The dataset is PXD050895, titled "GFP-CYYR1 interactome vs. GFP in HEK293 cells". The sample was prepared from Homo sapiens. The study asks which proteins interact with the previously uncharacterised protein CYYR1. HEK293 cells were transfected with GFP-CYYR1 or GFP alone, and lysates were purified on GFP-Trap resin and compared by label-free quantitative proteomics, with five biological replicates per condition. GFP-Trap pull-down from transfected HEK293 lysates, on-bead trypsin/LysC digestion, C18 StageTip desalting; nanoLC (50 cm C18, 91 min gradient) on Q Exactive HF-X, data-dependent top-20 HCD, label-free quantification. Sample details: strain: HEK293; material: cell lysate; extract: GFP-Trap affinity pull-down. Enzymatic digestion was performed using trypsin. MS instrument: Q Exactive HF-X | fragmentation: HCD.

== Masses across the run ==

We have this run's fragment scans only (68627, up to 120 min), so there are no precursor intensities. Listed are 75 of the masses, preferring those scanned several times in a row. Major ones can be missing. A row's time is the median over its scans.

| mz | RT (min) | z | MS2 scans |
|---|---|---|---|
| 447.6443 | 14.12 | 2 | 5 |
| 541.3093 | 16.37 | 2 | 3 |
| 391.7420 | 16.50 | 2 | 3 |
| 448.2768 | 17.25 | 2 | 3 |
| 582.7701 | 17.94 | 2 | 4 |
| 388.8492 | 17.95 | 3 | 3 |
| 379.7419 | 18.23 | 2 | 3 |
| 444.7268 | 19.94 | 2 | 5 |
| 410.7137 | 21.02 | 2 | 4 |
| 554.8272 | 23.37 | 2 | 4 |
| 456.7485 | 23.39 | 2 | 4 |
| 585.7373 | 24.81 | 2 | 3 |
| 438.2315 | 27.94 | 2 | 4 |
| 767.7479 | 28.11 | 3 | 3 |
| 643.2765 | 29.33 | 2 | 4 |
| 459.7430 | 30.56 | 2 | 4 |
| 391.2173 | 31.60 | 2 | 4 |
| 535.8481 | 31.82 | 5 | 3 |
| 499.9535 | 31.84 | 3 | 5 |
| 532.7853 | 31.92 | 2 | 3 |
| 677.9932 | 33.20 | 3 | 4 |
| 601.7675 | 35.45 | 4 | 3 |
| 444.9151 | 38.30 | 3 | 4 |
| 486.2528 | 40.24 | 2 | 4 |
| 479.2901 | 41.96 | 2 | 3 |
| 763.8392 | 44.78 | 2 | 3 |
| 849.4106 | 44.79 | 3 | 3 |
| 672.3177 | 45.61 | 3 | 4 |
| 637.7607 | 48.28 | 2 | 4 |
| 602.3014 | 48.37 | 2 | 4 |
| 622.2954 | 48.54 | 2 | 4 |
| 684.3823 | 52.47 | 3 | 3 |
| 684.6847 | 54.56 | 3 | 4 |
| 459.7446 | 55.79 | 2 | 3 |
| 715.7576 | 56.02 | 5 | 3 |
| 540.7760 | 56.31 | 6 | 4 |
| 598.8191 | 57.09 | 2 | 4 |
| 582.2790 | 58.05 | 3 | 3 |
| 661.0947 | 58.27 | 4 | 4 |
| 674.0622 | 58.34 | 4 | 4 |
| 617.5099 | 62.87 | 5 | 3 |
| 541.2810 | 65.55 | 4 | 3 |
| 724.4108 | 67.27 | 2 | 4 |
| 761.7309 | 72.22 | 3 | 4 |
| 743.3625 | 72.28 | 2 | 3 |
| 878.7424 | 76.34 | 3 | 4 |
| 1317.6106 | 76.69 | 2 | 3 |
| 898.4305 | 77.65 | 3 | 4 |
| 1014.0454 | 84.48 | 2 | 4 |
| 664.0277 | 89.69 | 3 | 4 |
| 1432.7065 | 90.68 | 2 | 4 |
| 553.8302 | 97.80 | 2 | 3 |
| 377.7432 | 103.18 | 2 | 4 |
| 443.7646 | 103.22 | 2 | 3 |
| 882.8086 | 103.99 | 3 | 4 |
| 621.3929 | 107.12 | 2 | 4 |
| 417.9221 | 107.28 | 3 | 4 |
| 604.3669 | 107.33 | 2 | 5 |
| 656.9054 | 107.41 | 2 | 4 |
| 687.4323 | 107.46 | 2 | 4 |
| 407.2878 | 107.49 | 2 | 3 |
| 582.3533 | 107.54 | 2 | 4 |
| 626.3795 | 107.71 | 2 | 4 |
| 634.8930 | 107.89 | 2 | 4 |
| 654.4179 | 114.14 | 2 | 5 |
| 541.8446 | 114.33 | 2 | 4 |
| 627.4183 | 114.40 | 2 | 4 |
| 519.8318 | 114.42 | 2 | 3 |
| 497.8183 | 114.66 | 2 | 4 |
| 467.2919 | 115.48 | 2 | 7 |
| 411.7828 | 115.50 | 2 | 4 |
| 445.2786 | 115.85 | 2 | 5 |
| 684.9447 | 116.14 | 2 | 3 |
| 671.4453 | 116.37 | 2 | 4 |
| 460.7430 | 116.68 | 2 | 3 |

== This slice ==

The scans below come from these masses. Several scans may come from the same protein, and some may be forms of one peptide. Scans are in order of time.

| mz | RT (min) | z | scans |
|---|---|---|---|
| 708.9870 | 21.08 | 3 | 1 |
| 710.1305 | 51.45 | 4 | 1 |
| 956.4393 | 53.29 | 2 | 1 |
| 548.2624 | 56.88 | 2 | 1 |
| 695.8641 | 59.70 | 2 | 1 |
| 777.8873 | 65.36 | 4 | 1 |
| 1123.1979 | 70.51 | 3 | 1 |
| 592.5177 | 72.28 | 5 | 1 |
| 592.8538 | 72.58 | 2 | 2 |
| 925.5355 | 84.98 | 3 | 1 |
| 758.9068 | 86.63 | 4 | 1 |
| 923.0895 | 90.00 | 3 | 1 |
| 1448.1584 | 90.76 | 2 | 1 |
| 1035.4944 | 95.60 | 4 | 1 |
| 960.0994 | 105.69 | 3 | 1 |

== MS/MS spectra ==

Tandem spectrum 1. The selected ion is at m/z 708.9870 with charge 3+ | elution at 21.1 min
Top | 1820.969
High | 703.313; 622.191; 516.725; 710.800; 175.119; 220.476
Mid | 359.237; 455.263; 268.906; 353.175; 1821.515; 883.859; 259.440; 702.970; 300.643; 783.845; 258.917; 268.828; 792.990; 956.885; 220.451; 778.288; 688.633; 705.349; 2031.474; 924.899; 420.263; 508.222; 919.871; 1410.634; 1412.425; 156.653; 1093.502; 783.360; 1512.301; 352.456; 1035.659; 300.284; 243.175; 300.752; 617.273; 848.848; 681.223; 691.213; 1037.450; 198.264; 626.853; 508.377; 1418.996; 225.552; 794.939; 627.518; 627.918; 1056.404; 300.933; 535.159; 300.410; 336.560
Candidate: NSSRDSGRGDSVSDSGSDALR [0.90]
Source protein: Programmed cell death protein 4 (PDCD4, Q53EL6)
Assignments: 175.119 [y1], 359.237 [y3], 705.349 [y7], 353.175 [y7^2], 1093.502 [y11], 783.360 [y16^2], 516.725 [b10^2], 710.800 [b14^2], 883.859 [b18^2], 702.970 [precursor-18^3], 703.313 [precursor-17^3]

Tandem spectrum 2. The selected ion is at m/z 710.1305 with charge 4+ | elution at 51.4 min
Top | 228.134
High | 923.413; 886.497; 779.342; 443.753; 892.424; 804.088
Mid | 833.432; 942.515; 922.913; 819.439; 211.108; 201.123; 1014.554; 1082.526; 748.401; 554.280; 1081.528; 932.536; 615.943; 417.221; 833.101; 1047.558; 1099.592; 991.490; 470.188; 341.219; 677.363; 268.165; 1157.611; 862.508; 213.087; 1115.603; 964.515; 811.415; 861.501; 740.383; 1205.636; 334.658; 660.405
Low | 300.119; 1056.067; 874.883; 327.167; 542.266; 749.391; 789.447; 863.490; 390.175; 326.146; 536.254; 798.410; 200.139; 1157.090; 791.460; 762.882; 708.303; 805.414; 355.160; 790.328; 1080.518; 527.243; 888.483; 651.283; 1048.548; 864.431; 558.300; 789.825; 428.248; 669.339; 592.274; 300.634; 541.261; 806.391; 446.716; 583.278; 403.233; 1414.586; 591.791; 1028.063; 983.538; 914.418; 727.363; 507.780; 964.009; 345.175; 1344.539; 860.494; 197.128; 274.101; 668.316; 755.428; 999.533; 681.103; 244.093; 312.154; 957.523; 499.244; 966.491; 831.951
Candidate: VQISPDSGGLPERSVSLTGAPESVQKAK [0.99]
Source protein: Far upstream element-binding protein 2 (KHSRP, Q92945)
Assignments: 660.405 [y6], 789.447 [y7], 886.497 [y8], 443.753 [y8^2], 957.523 [y9], 1014.554 [y10], 507.780 [y10^2], 1115.603 [y11], 558.300 [y11^2], 942.515 [y18^2], 1056.067 [y21^2], 1099.592 [y22^2], 1157.090 [y23^2], 1205.636 [y24^2], 804.088 [y24^3], 833.101 [y25^3], 228.134 [b2], 341.219 [b3], 428.248 [b4], 727.363 [b7], 805.414 [b16^2], 201.123 [y2-17], 1047.558 [y21-17^2], 211.108 [b2-17], 200.139 [a2], 268.165 [internal-GLP], 300.119 [internal-SPD], 327.167 [internal-TGAP], 355.160 [internal-GAPE], 527.243 [internal-PDSGGL], 541.261 [internal-PESVQ], 833.432 [y25^3 isotope]
Probable co-eluting peptide: ESGVDIAAGNM[Oxidation]LVK [z=2] - 274.101 [b3], 677.363 [y6], 748.401 [y7], 819.439 [y8], 914.418 [b10]

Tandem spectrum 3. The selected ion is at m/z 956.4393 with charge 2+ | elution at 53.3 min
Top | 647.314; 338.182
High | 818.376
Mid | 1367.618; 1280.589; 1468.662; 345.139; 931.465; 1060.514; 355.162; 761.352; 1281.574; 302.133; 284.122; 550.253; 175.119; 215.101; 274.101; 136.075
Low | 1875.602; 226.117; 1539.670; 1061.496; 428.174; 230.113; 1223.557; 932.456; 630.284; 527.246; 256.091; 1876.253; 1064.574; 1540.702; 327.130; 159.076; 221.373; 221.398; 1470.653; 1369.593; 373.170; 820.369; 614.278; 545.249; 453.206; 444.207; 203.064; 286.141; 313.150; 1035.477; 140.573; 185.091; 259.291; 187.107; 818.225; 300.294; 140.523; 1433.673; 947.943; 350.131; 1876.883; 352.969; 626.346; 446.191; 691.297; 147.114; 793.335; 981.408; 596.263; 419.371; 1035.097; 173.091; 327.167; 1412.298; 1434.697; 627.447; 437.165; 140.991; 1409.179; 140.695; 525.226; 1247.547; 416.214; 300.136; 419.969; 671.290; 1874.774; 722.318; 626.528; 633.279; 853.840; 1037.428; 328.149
Candidate: VDSAATSGYEIGNPPDYR [0.99]
Source protein: Low molecular weight phosphotyrosine protein phosphatase (ACP1, P24666)
Assignments: 175.119 [y1], 338.182 [y2], 453.206 [y3], 550.253 [y4], 647.314 [y5], 761.352 [y6], 818.376 [y7], 931.465 [y8], 1060.514 [y9], 1223.557 [y10], 1280.589 [y11], 1367.618 [y12], 1468.662 [y13], 1539.670 [y14], 215.101 [b2], 302.133 [b3], 373.170 [b4], 444.207 [b5], 545.249 [b6], 981.408 [b10], 630.284 [y5-17], 284.122 [b3-18], 355.162 [b4-18], 527.246 [b6-18], 614.278 [b7-18], 671.290 [b8-18], 1247.547 [b13-18], 187.107 [a2], 416.214 [a5], 159.076 [internal-SA], 173.091 [internal-AT], 203.064 [internal-DS], 230.113 [internal-SAA], 256.091 [internal-DSA-18], 274.101 [internal-DSA], 345.139 [internal-DSAA], 350.131 [internal-GYE], 437.165 [internal-SGYE], 136.075 [Imm-Y]

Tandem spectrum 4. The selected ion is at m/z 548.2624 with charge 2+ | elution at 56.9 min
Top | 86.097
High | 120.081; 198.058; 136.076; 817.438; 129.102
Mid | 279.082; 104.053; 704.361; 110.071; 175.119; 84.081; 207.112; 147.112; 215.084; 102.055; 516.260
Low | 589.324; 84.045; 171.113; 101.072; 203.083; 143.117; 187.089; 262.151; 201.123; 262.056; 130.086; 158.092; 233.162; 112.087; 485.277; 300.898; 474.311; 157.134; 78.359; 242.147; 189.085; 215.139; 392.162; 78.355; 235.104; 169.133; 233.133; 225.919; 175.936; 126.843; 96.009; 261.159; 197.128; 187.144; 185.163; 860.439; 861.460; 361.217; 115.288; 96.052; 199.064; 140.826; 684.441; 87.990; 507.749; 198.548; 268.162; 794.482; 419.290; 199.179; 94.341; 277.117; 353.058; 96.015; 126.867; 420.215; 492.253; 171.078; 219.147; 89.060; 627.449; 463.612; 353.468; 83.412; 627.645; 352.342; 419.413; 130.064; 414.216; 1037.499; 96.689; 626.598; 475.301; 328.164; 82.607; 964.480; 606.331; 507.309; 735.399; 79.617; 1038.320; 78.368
Candidate: MM[Oxidation]LDDIVSR [0.90]; or M[Oxidation]MLDDIVSR [0.10]
Too few site-determining ions to place the modification firmly.
Source protein: Far upstream element-binding protein 2 (KHSRP, Q92945)
Assignments for the leading candidate: 175.119 [y1], 262.151 [y2], 361.217 [y3], 474.311 [y4], 589.324 [y5], 704.361 [y6], 817.438 [y7], 964.480 [y8], 279.082 [b2], 392.162 [b3], 158.092 [y1-17], 215.084 [b2-64], 516.260 [precursor-64^2], 86.097 [Imm-L/I], 104.053 [Imm-M], 112.087 [Imm-R-17]

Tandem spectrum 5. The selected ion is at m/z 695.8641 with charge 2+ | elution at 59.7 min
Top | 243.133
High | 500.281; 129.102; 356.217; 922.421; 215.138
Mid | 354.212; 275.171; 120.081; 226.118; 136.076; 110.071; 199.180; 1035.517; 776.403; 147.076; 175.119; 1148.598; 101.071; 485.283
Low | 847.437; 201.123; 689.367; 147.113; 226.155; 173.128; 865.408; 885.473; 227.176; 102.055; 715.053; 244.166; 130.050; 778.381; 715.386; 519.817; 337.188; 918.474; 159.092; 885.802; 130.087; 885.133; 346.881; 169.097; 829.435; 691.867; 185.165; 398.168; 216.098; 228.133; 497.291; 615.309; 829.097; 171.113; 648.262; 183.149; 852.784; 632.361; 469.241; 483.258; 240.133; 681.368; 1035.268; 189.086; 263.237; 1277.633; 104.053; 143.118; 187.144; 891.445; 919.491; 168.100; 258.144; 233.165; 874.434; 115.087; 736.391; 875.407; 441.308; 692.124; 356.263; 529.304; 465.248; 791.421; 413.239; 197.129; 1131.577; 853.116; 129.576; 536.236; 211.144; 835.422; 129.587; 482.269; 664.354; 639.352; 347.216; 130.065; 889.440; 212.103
Candidate: IELLGSYDPQKQ [0.99]
Source protein: Low molecular weight phosphotyrosine protein phosphatase (ACP1, P24666)
Assignments: 147.076 [y1], 275.171 [y2], 500.281 [y4], 615.309 [y5], 865.408 [y7], 922.421 [y8], 1035.517 [y9], 1148.598 [y10], 1277.633 [y11], 243.133 [b2], 356.217 [b3], 891.445 [b8], 130.050 [y1-17], 258.144 [y2-17], 482.269 [y4-18], 483.258 [y4-17], 1131.577 [y10-17], 215.138 [a2], 143.118 [internal-LG-28], 171.113 [internal-LG], 199.180 [internal-LL-28], 226.118 [internal-PQ], 227.176 [internal-LL], 354.212 [internal-PQK], 413.239 [internal-ELLG], 469.241 [internal-DPQK], 101.071 [Imm-Q], 102.055 [Imm-E], 136.076 [Imm-Y]

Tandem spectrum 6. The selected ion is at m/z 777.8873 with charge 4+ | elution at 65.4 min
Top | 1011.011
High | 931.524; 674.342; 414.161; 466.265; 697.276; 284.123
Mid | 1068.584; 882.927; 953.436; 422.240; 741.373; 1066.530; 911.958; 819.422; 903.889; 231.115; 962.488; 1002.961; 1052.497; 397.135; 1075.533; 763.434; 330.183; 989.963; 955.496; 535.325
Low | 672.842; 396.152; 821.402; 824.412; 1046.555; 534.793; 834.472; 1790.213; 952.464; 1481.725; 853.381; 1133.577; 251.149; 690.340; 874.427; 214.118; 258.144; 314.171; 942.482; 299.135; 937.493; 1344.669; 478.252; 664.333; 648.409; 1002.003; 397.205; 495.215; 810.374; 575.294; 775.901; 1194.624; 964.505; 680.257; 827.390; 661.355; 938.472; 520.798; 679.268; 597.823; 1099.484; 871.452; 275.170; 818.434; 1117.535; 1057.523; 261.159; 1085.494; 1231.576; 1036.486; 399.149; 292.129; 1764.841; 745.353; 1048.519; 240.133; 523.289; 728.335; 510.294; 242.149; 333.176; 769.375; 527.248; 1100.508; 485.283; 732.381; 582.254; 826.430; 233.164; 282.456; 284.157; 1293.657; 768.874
Candidate: IHKGVYQELPNSDPADPNSDPADLIFQK [0.99]
Source protein: Schlafen family member 11 (SLFN11, Q7Z7L1)
Assignments: 275.170 [y2], 422.240 [y3], 648.409 [y5], 763.434 [y6], 834.472 [y7], 931.524 [y8], 466.265 [y8^2], 1046.555 [y9], 1133.577 [y10], 1344.669 [y12], 672.842 [y12^2], 251.149 [b2], 535.325 [b5], 955.496 [b8], 478.252 [b8^2], 1068.584 [b9], 534.793 [b9^2], 1481.725 [b13], 741.373 [b13^2], 1764.841 [b16], 882.927 [b16^2], 258.144 [y2-17], 664.333 [y12-17^2], 937.493 [b8-18], 938.472 [b8-17], 874.427 [b16-17^2], 284.123 [internal-DPA], 299.135 [internal-PNS], 397.205 [internal-PADL], 399.149 [internal-DPAD], 414.161 [internal-PNSD], 495.215 [internal-PADPN], 510.294 [internal-PADLI], 582.254 [internal-PNSDPA]

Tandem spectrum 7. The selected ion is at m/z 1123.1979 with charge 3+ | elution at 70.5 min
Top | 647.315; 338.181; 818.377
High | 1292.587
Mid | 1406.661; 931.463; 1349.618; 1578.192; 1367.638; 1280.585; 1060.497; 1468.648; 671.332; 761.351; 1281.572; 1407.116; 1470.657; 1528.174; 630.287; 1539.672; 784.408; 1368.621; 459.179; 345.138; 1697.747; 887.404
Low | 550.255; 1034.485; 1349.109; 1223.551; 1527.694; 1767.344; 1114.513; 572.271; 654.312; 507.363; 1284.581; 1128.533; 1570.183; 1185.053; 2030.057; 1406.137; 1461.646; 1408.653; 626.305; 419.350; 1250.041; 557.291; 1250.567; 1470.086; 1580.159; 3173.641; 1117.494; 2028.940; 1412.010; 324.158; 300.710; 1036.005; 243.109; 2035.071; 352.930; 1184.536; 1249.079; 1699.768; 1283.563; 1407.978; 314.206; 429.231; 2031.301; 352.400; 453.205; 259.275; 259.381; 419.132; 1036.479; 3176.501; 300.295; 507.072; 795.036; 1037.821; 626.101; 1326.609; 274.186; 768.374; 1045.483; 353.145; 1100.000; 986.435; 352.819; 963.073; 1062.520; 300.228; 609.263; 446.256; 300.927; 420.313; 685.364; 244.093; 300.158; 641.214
Compared with scan 3, this peptide measures about 1455.71 Da heavier. Shared peaks include scan 3's y7, y8, y9, y10, y11, y12, y13 and y14.
Candidate: LVTDQNISENWRVDSAATSGYEIGNPPDYR [0.99]
Source protein: Low molecular weight phosphotyrosine protein phosphatase (ACP1, P24666)
Assignments: 338.181 [y2], 453.205 [y3], 550.255 [y4], 647.315 [y5], 324.158 [y5^2], 761.351 [y6], 818.377 [y7], 931.463 [y8], 1060.497 [y9], 1223.551 [y10], 1280.585 [y11], 1367.638 [y12], 1468.648 [y13], 1539.672 [y14], 1697.747 [y16], 1034.485 [y19^2], 1184.536 [y21^2], 1249.079 [y22^2], 1292.587 [y23^2], 1349.109 [y24^2], 1406.137 [y25^2], 1527.694 [y27^2], 1578.192 [y28^2], 314.206 [b3], 429.231 [b4], 557.291 [b5], 671.332 [b6], 784.408 [b7], 1114.513 [b10], 630.287 [y5-17], 1349.618 [y12-18], 1283.563 [y23-18^2], 1461.646 [y26-17^2], 654.312 [b6-17], 1036.005 [b19-17^2], 3176.501 [b29-17], 1117.494 [precursor-17^3], 244.093 [internal-DQ], 345.138 [internal-TDQ], 459.179 [internal-TDQN]

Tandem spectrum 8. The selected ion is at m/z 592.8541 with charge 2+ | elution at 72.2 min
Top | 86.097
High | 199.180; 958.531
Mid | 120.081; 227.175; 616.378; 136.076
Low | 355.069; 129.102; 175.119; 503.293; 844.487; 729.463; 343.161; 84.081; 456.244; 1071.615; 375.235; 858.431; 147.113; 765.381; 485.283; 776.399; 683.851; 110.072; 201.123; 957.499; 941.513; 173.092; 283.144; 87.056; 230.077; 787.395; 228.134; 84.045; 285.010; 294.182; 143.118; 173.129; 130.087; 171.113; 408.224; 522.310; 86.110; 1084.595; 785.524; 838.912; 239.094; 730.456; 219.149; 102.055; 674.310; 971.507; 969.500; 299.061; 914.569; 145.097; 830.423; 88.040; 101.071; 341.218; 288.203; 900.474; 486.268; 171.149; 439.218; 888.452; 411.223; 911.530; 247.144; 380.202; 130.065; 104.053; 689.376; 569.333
Candidate: IINDLLQSLR [0.99]
Source protein: Far upstream element-binding protein 2 (KHSRP, Q92945)
Assignments: 175.119 [y1], 288.203 [y2], 375.235 [y3], 503.293 [y4], 616.378 [y5], 729.463 [y6], 844.487 [y7], 958.531 [y8], 1071.615 [y9], 227.175 [b2], 341.218 [b3], 456.244 [b4], 569.333 [b5], 485.283 [y4-18], 486.268 [y4-17], 941.513 [y8-17], 439.218 [b4-17], 199.180 [a2], 173.129 [internal-SL-28], 201.123 [internal-SL], 228.134 [internal-IN], 230.077 [internal-ND], 343.161 [internal-IND], 84.045 [Imm-Q-17], 86.097 [Imm-L/I], 87.056 [Imm-N], 88.040 [Imm-D], 101.071 [Imm-Q]

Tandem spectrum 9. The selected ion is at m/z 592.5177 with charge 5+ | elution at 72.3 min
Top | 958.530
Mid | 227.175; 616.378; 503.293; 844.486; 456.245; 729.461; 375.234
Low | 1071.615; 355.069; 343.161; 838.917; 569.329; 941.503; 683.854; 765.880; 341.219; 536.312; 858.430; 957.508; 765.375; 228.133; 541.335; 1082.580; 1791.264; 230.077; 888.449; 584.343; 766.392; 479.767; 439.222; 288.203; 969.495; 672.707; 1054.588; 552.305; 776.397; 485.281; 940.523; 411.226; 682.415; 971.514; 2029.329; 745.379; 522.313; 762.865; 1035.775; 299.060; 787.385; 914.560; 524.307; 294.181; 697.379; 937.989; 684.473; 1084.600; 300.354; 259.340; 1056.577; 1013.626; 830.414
Candidate: IAHIM[Oxidation]GPPDRCEHAARIINDLLQSLR isolated at M+3 [0.90]
Source protein: Far upstream element-binding protein 2 (KHSRP, Q92945)
Assignments: 288.203 [y2], 375.234 [y3], 503.293 [y4], 616.378 [y5], 729.461 [y6], 844.486 [y7], 958.530 [y8], 479.767 [y8^2], 1071.615 [y9], 536.312 [y9^2], 485.281 [y4-18], 940.523 [y8-18], 941.503 [y8-17], 1054.588 [y9-17], 584.343 [y10-17^2], 227.175 [internal-II], 228.133 [internal-IN], 230.077 [internal-ND], 341.219 [internal-IIN], 343.161 [internal-IND], 456.245 [internal-IIND]

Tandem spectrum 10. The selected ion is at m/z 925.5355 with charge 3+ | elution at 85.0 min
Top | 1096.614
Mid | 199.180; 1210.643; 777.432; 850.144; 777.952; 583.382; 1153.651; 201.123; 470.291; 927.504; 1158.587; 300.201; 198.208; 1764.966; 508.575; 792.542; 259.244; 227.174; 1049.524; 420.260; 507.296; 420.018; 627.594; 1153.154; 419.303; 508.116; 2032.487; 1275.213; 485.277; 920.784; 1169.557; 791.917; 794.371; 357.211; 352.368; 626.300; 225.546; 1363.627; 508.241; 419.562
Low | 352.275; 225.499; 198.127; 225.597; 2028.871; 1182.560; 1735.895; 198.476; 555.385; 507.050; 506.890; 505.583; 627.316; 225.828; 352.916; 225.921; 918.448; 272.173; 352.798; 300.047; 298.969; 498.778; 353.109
Candidate: LLKDLPELALDTPRAPQLVGQFIAR [0.60]; or anything else [0.40]
Source protein: Programmed cell death protein 4 (PDCD4, Q53EL6), if the peptide is right
Assignments: 1096.614 [y20^2], 1153.154 [y21^2], 850.144 [y23^3], 227.174 [b2], 470.291 [b4], 583.382 [b5], 1764.966 [y16-17], 199.180 [a2], 555.385 [a5], 357.211 [internal-LKD], 1153.651 [y21^2 isotope]

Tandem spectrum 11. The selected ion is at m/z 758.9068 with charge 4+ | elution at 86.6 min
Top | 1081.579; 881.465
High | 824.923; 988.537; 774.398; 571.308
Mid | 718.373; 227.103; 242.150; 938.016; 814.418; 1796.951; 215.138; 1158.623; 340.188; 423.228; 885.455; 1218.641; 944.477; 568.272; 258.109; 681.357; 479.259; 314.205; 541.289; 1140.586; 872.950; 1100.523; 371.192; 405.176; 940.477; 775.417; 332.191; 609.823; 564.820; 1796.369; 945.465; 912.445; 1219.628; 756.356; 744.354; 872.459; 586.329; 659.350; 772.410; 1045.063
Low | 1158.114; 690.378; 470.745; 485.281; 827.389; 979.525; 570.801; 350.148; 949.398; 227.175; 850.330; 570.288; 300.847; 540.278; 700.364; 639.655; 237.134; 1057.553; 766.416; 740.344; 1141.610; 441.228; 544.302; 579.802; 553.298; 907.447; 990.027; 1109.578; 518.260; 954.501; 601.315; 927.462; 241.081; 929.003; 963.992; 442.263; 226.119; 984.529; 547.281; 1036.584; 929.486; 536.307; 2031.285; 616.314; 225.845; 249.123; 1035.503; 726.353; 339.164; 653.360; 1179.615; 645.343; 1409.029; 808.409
Candidate: SIIQEFPEITILTTEVHPVAPTHFGQK [0.99]
Source protein: Uracil phosphoribosyltransferase homolog (UPRT, Q96BW1)
Assignments: 332.191 [y3], 479.259 [y4], 616.314 [y5], 814.418 [y7], 885.455 [y8], 984.529 [y9], 1081.579 [y10], 541.289 [y10^2], 1218.641 [y11], 609.823 [y11^2], 659.350 [y12^2], 774.398 [y14^2], 824.923 [y15^2], 881.465 [y16^2], 938.016 [y17^2], 988.537 [y18^2], 1045.063 [y19^2], 1109.578 [y20^2], 1158.114 [y21^2], 772.410 [y21^3], 314.205 [b3], 442.263 [b4], 571.308 [b5], 718.373 [b6], 944.477 [b8], 1057.553 [b9], 1158.623 [b10], 601.315 [y11-17^2], 872.459 [y16-18^2], 872.950 [y16-17^2], 929.003 [y17-18^2], 929.486 [y17-17^2], 979.525 [y18-18^2], 553.298 [b5-18], 700.364 [b6-18], 927.462 [b8-17], 1140.586 [b10-18], 1796.951 [b16-18], 690.378 [a6], 215.138 [internal-IT], 227.103 [internal-PE], 227.175 [internal-II], 237.134 [internal-VH], 242.150 [internal-IQ], 258.109 [internal-QE], 340.188 [internal-PEI], 371.192 [internal-IQE], 405.176 [internal-QEF], 518.260 [internal-IQEF]

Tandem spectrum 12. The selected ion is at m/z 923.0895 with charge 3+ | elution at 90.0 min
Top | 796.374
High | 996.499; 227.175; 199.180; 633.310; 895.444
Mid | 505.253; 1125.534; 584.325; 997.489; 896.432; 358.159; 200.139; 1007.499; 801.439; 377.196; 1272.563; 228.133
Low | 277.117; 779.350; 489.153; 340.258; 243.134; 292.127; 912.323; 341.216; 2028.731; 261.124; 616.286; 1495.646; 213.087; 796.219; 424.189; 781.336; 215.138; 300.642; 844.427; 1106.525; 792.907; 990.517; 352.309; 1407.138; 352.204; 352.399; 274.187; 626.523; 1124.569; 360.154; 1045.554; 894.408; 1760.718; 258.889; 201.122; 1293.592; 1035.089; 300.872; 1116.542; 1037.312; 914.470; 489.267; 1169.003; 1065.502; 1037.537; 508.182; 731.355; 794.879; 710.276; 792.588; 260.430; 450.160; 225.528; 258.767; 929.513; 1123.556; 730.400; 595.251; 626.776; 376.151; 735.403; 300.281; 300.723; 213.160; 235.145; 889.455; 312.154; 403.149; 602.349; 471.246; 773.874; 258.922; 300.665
Candidate: LIIEDPYYGNDSDFETVYQQCVR [0.99]
Source protein: Low molecular weight phosphotyrosine protein phosphatase (ACP1, P24666)
Assignments: 274.187 [y2], 377.196 [y3], 505.253 [y4], 633.310 [y5], 796.374 [y6], 895.444 [y7], 996.499 [y8], 1125.534 [y9], 227.175 [b2], 340.258 [b3], 584.325 [b5], 1007.499 [b8], 1293.592 [b11], 1495.646 [b13], 616.286 [y5-17], 779.350 [y6-17], 199.180 [a2], 201.122 [internal-TV], 213.087 [internal-DP], 215.138 [internal-IE-28], 243.134 [internal-IE], 261.124 [internal-PY], 277.117 [internal-FE], 292.127 [internal-YQ], 358.159 [internal-IED], 376.151 [internal-DPY], 450.160 [internal-YGND], 471.246 [internal-IIED], 595.251 [internal-PYYGN], 710.276 [internal-PYYGND]

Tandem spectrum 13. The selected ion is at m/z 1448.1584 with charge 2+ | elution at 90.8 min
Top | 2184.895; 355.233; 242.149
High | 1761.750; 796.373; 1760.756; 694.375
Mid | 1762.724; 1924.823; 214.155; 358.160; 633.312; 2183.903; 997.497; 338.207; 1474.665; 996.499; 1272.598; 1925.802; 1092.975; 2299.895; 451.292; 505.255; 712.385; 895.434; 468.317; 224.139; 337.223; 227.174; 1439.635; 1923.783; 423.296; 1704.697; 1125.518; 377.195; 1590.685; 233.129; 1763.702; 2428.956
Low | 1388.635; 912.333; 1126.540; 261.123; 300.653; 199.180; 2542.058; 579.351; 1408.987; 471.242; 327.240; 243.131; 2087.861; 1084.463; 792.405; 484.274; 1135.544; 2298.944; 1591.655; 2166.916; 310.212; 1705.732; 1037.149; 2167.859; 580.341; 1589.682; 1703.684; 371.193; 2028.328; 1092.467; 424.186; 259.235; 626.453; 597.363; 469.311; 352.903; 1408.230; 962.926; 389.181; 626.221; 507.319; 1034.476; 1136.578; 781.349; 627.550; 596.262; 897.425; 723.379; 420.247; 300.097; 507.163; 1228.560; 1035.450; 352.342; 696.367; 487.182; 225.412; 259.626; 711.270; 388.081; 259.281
Relative to scan 12, the neutral mass is about 128.06 Da heavier. The peaks in common include scan 12's y3, y4, y5, y6, y7, y8 and y9. Shifted by that mass: scan 12's b2 to 355.233 (b3 here), b3 to 468.317 (b4 here), b5 to 712.385 (b6 here).
Candidate: QLIIEDPYYGNDSDFETVYQQCVR [0.99]
Source protein: Low molecular weight phosphotyrosine protein phosphatase (ACP1, P24666)
Assignments: 377.195 [y3], 505.255 [y4], 633.312 [y5], 796.373 [y6], 895.434 [y7], 996.499 [y8], 1125.518 [y9], 1272.598 [y10], 1474.665 [y12], 1589.682 [y13], 1760.756 [y15], 1923.783 [y16], 2183.903 [y18], 1092.467 [y18^2], 2298.944 [y19], 242.149 [b2], 355.233 [b3], 468.317 [b4], 597.363 [b5], 712.385 [b6], 2166.916 [y18-17], 224.139 [b2-18], 337.223 [b3-18], 338.207 [b3-17], 451.292 [b4-17], 579.351 [b5-18], 580.341 [b5-17], 694.375 [b6-18], 792.405 [b7-17], 214.155 [a2], 327.240 [a3], 1439.635 [precursor-17^2], 199.180 [internal-LI-28], 227.174 [internal-LI], 233.129 [internal-PY-28], 243.131 [internal-IE], 261.123 [internal-PY], 358.160 [internal-IED], 424.186 [internal-PYY], 471.242 [internal-IIED], 997.497 [y8 isotope], 1590.685 [y13 isotope], 1761.750 [y15 isotope]

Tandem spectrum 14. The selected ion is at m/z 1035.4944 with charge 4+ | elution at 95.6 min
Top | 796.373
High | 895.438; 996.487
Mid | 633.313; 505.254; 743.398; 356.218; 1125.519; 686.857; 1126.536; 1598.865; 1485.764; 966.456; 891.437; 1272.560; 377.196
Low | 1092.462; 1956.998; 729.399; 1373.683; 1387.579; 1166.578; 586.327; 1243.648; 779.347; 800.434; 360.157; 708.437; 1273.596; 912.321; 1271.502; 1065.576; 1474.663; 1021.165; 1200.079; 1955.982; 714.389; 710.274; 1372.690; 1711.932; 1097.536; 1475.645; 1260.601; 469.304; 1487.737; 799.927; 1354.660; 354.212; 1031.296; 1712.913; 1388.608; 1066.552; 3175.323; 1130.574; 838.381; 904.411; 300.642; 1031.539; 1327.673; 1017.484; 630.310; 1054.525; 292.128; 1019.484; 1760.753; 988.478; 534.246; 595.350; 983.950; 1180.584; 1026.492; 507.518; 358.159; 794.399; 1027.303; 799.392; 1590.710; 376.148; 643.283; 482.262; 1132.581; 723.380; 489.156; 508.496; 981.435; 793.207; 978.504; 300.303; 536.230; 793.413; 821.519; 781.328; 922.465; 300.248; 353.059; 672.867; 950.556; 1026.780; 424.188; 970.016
Compared with scan 13, this peptide measures about 1243.65 Da heavier. The peaks in common include that scan's y5, y6, y7, y8, y9, y12, y15 and y18^2. Moved by the same mass: that scan's b3 to 1598.865 (b14 here), b4 to 1711.932 (b15 here).
Candidate: IELLGSYDPQKQLIIEDPYYGNDSDFETVYQQCVR [0.99]
Source protein: Low molecular weight phosphotyrosine protein phosphatase (ACP1, P24666)
Assignments: 377.196 [y3], 505.254 [y4], 633.313 [y5], 796.373 [y6], 895.438 [y7], 996.487 [y8], 1125.519 [y9], 1474.663 [y12], 1760.753 [y15], 1092.462 [y18^2], 356.218 [b3], 469.304 [b4], 891.437 [b8], 1372.690 [b12], 686.857 [b12^2], 743.398 [b13^2], 1598.865 [b14], 1711.932 [b15], 978.504 [b17^2], 779.347 [y6-17], 595.350 [b6-18], 970.016 [b17-17^2], 292.128 [internal-YQ], 354.212 [internal-PQK], 358.159 [internal-IED], 376.148 [internal-YDP], 424.188 [internal-PYY], 708.437 [internal-PQKQLI], 710.274 [internal-PYYGND], 1373.683 [b12 isotope]

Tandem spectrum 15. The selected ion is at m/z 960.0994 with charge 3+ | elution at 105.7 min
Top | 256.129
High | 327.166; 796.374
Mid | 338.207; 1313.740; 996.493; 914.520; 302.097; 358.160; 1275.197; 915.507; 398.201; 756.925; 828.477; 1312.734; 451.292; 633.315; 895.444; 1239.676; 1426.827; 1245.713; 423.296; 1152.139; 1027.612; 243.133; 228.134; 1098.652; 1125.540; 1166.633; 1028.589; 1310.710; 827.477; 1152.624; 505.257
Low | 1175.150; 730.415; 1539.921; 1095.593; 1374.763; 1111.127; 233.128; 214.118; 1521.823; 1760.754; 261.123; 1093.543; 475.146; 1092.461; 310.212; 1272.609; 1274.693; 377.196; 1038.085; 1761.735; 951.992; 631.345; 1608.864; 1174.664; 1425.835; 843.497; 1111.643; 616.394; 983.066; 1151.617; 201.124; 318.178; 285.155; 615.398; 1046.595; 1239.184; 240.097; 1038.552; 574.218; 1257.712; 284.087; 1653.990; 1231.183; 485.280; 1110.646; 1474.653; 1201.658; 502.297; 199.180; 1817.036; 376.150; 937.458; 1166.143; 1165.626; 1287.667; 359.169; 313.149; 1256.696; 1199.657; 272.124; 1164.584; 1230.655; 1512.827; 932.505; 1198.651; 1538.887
Relative to scan 13, the neutral mass is about 17.03 Da lighter. The peaks in common include scan 13's y6, y7, y8, y9, y10, y12, y15 and y18^2. Shifted by that mass: that scan's b3 to 338.207, b4 to 451.292.
Candidate: [Gln->pyro-Glu]-QLIIEDPYYGNDSDFETVYQQCVR [0.99]
Source protein: Low molecular weight phosphotyrosine protein phosphatase (ACP1, P24666)
Assignments: 377.196 [y3], 505.257 [y4], 633.315 [y5], 796.374 [y6], 895.444 [y7], 996.493 [y8], 1125.540 [y9], 1272.609 [y10], 1474.653 [y12], 1760.754 [y15], 1092.461 [y18^2], 338.207 [b3], 451.292 [b4], 937.458 [b8-18], 310.212 [a3], 423.296 [a4]
Probable co-eluting peptide: GPGTSFEFALAIVEALNGK [z=2] - 313.149 [b4], 318.178 [y3], 502.297 [y5], 631.345 [y6], 843.497 [y8], 1027.612 [y10], 1098.652 [y11], 1245.713 [y12], 1374.763 [y13], 1521.823 [y14], 1608.864 [y15]

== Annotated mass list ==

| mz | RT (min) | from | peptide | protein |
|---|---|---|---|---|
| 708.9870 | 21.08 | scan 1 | NSSRDSGRGDSVSDSGSDALR | PDCD4 |
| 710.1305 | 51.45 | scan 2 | VQISPDSGGLPERSVSLTGAPESVQKAK | KHSRP |
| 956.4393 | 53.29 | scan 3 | VDSAATSGYEIGNPPDYR | ACP1 |
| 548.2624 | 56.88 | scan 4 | MM[Oxidation]LDDIVSR (site uncertain) | KHSRP |
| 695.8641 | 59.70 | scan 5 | IELLGSYDPQKQ | ACP1 |
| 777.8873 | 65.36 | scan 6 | IHKGVYQELPNSDPADPNSDPADLIFQK | SLFN11 |
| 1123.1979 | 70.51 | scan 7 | LVTDQNISENWRVDSAATSGYEIGNPPDYR | ACP1 |
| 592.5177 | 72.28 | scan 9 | IAHIM[Oxidation]GPPDRCEHAARIINDLLQSLR isolated at M+3 | KHSRP |
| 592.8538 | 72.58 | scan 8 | IINDLLQSLR | KHSRP |
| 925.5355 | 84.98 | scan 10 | LLKDLPELALDTPRAPQLVGQFIAR (uncertain) | PDCD4, if the peptide is right |
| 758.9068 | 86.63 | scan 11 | SIIQEFPEITILTTEVHPVAPTHFGQK | UPRT |
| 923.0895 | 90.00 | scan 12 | LIIEDPYYGNDSDFETVYQQCVR | ACP1 |
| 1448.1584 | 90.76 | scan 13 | QLIIEDPYYGNDSDFETVYQQCVR | ACP1 |
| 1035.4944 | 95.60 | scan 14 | IELLGSYDPQKQLIIEDPYYGNDSDFETVYQQCVR | ACP1 |
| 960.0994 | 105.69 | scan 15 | [Gln->pyro-Glu]-QLIIEDPYYGNDSDFETVYQQCVR | ACP1 |

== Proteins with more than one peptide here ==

- Scans 2, 4, 8 and 9: 4 peptides of Far upstream element-binding protein 2 (KHSRP, Q92945). These scans cover residues 178-214 and 369-394 of its 711 residues.
- Scans 3, 5, 7, 12, 13, 14 and 15: 6 peptides of Low molecular weight phosphotyrosine protein phosphatase (ACP1, P24666). These scans cover residues 30-59 and 114-148 of its 158 residues.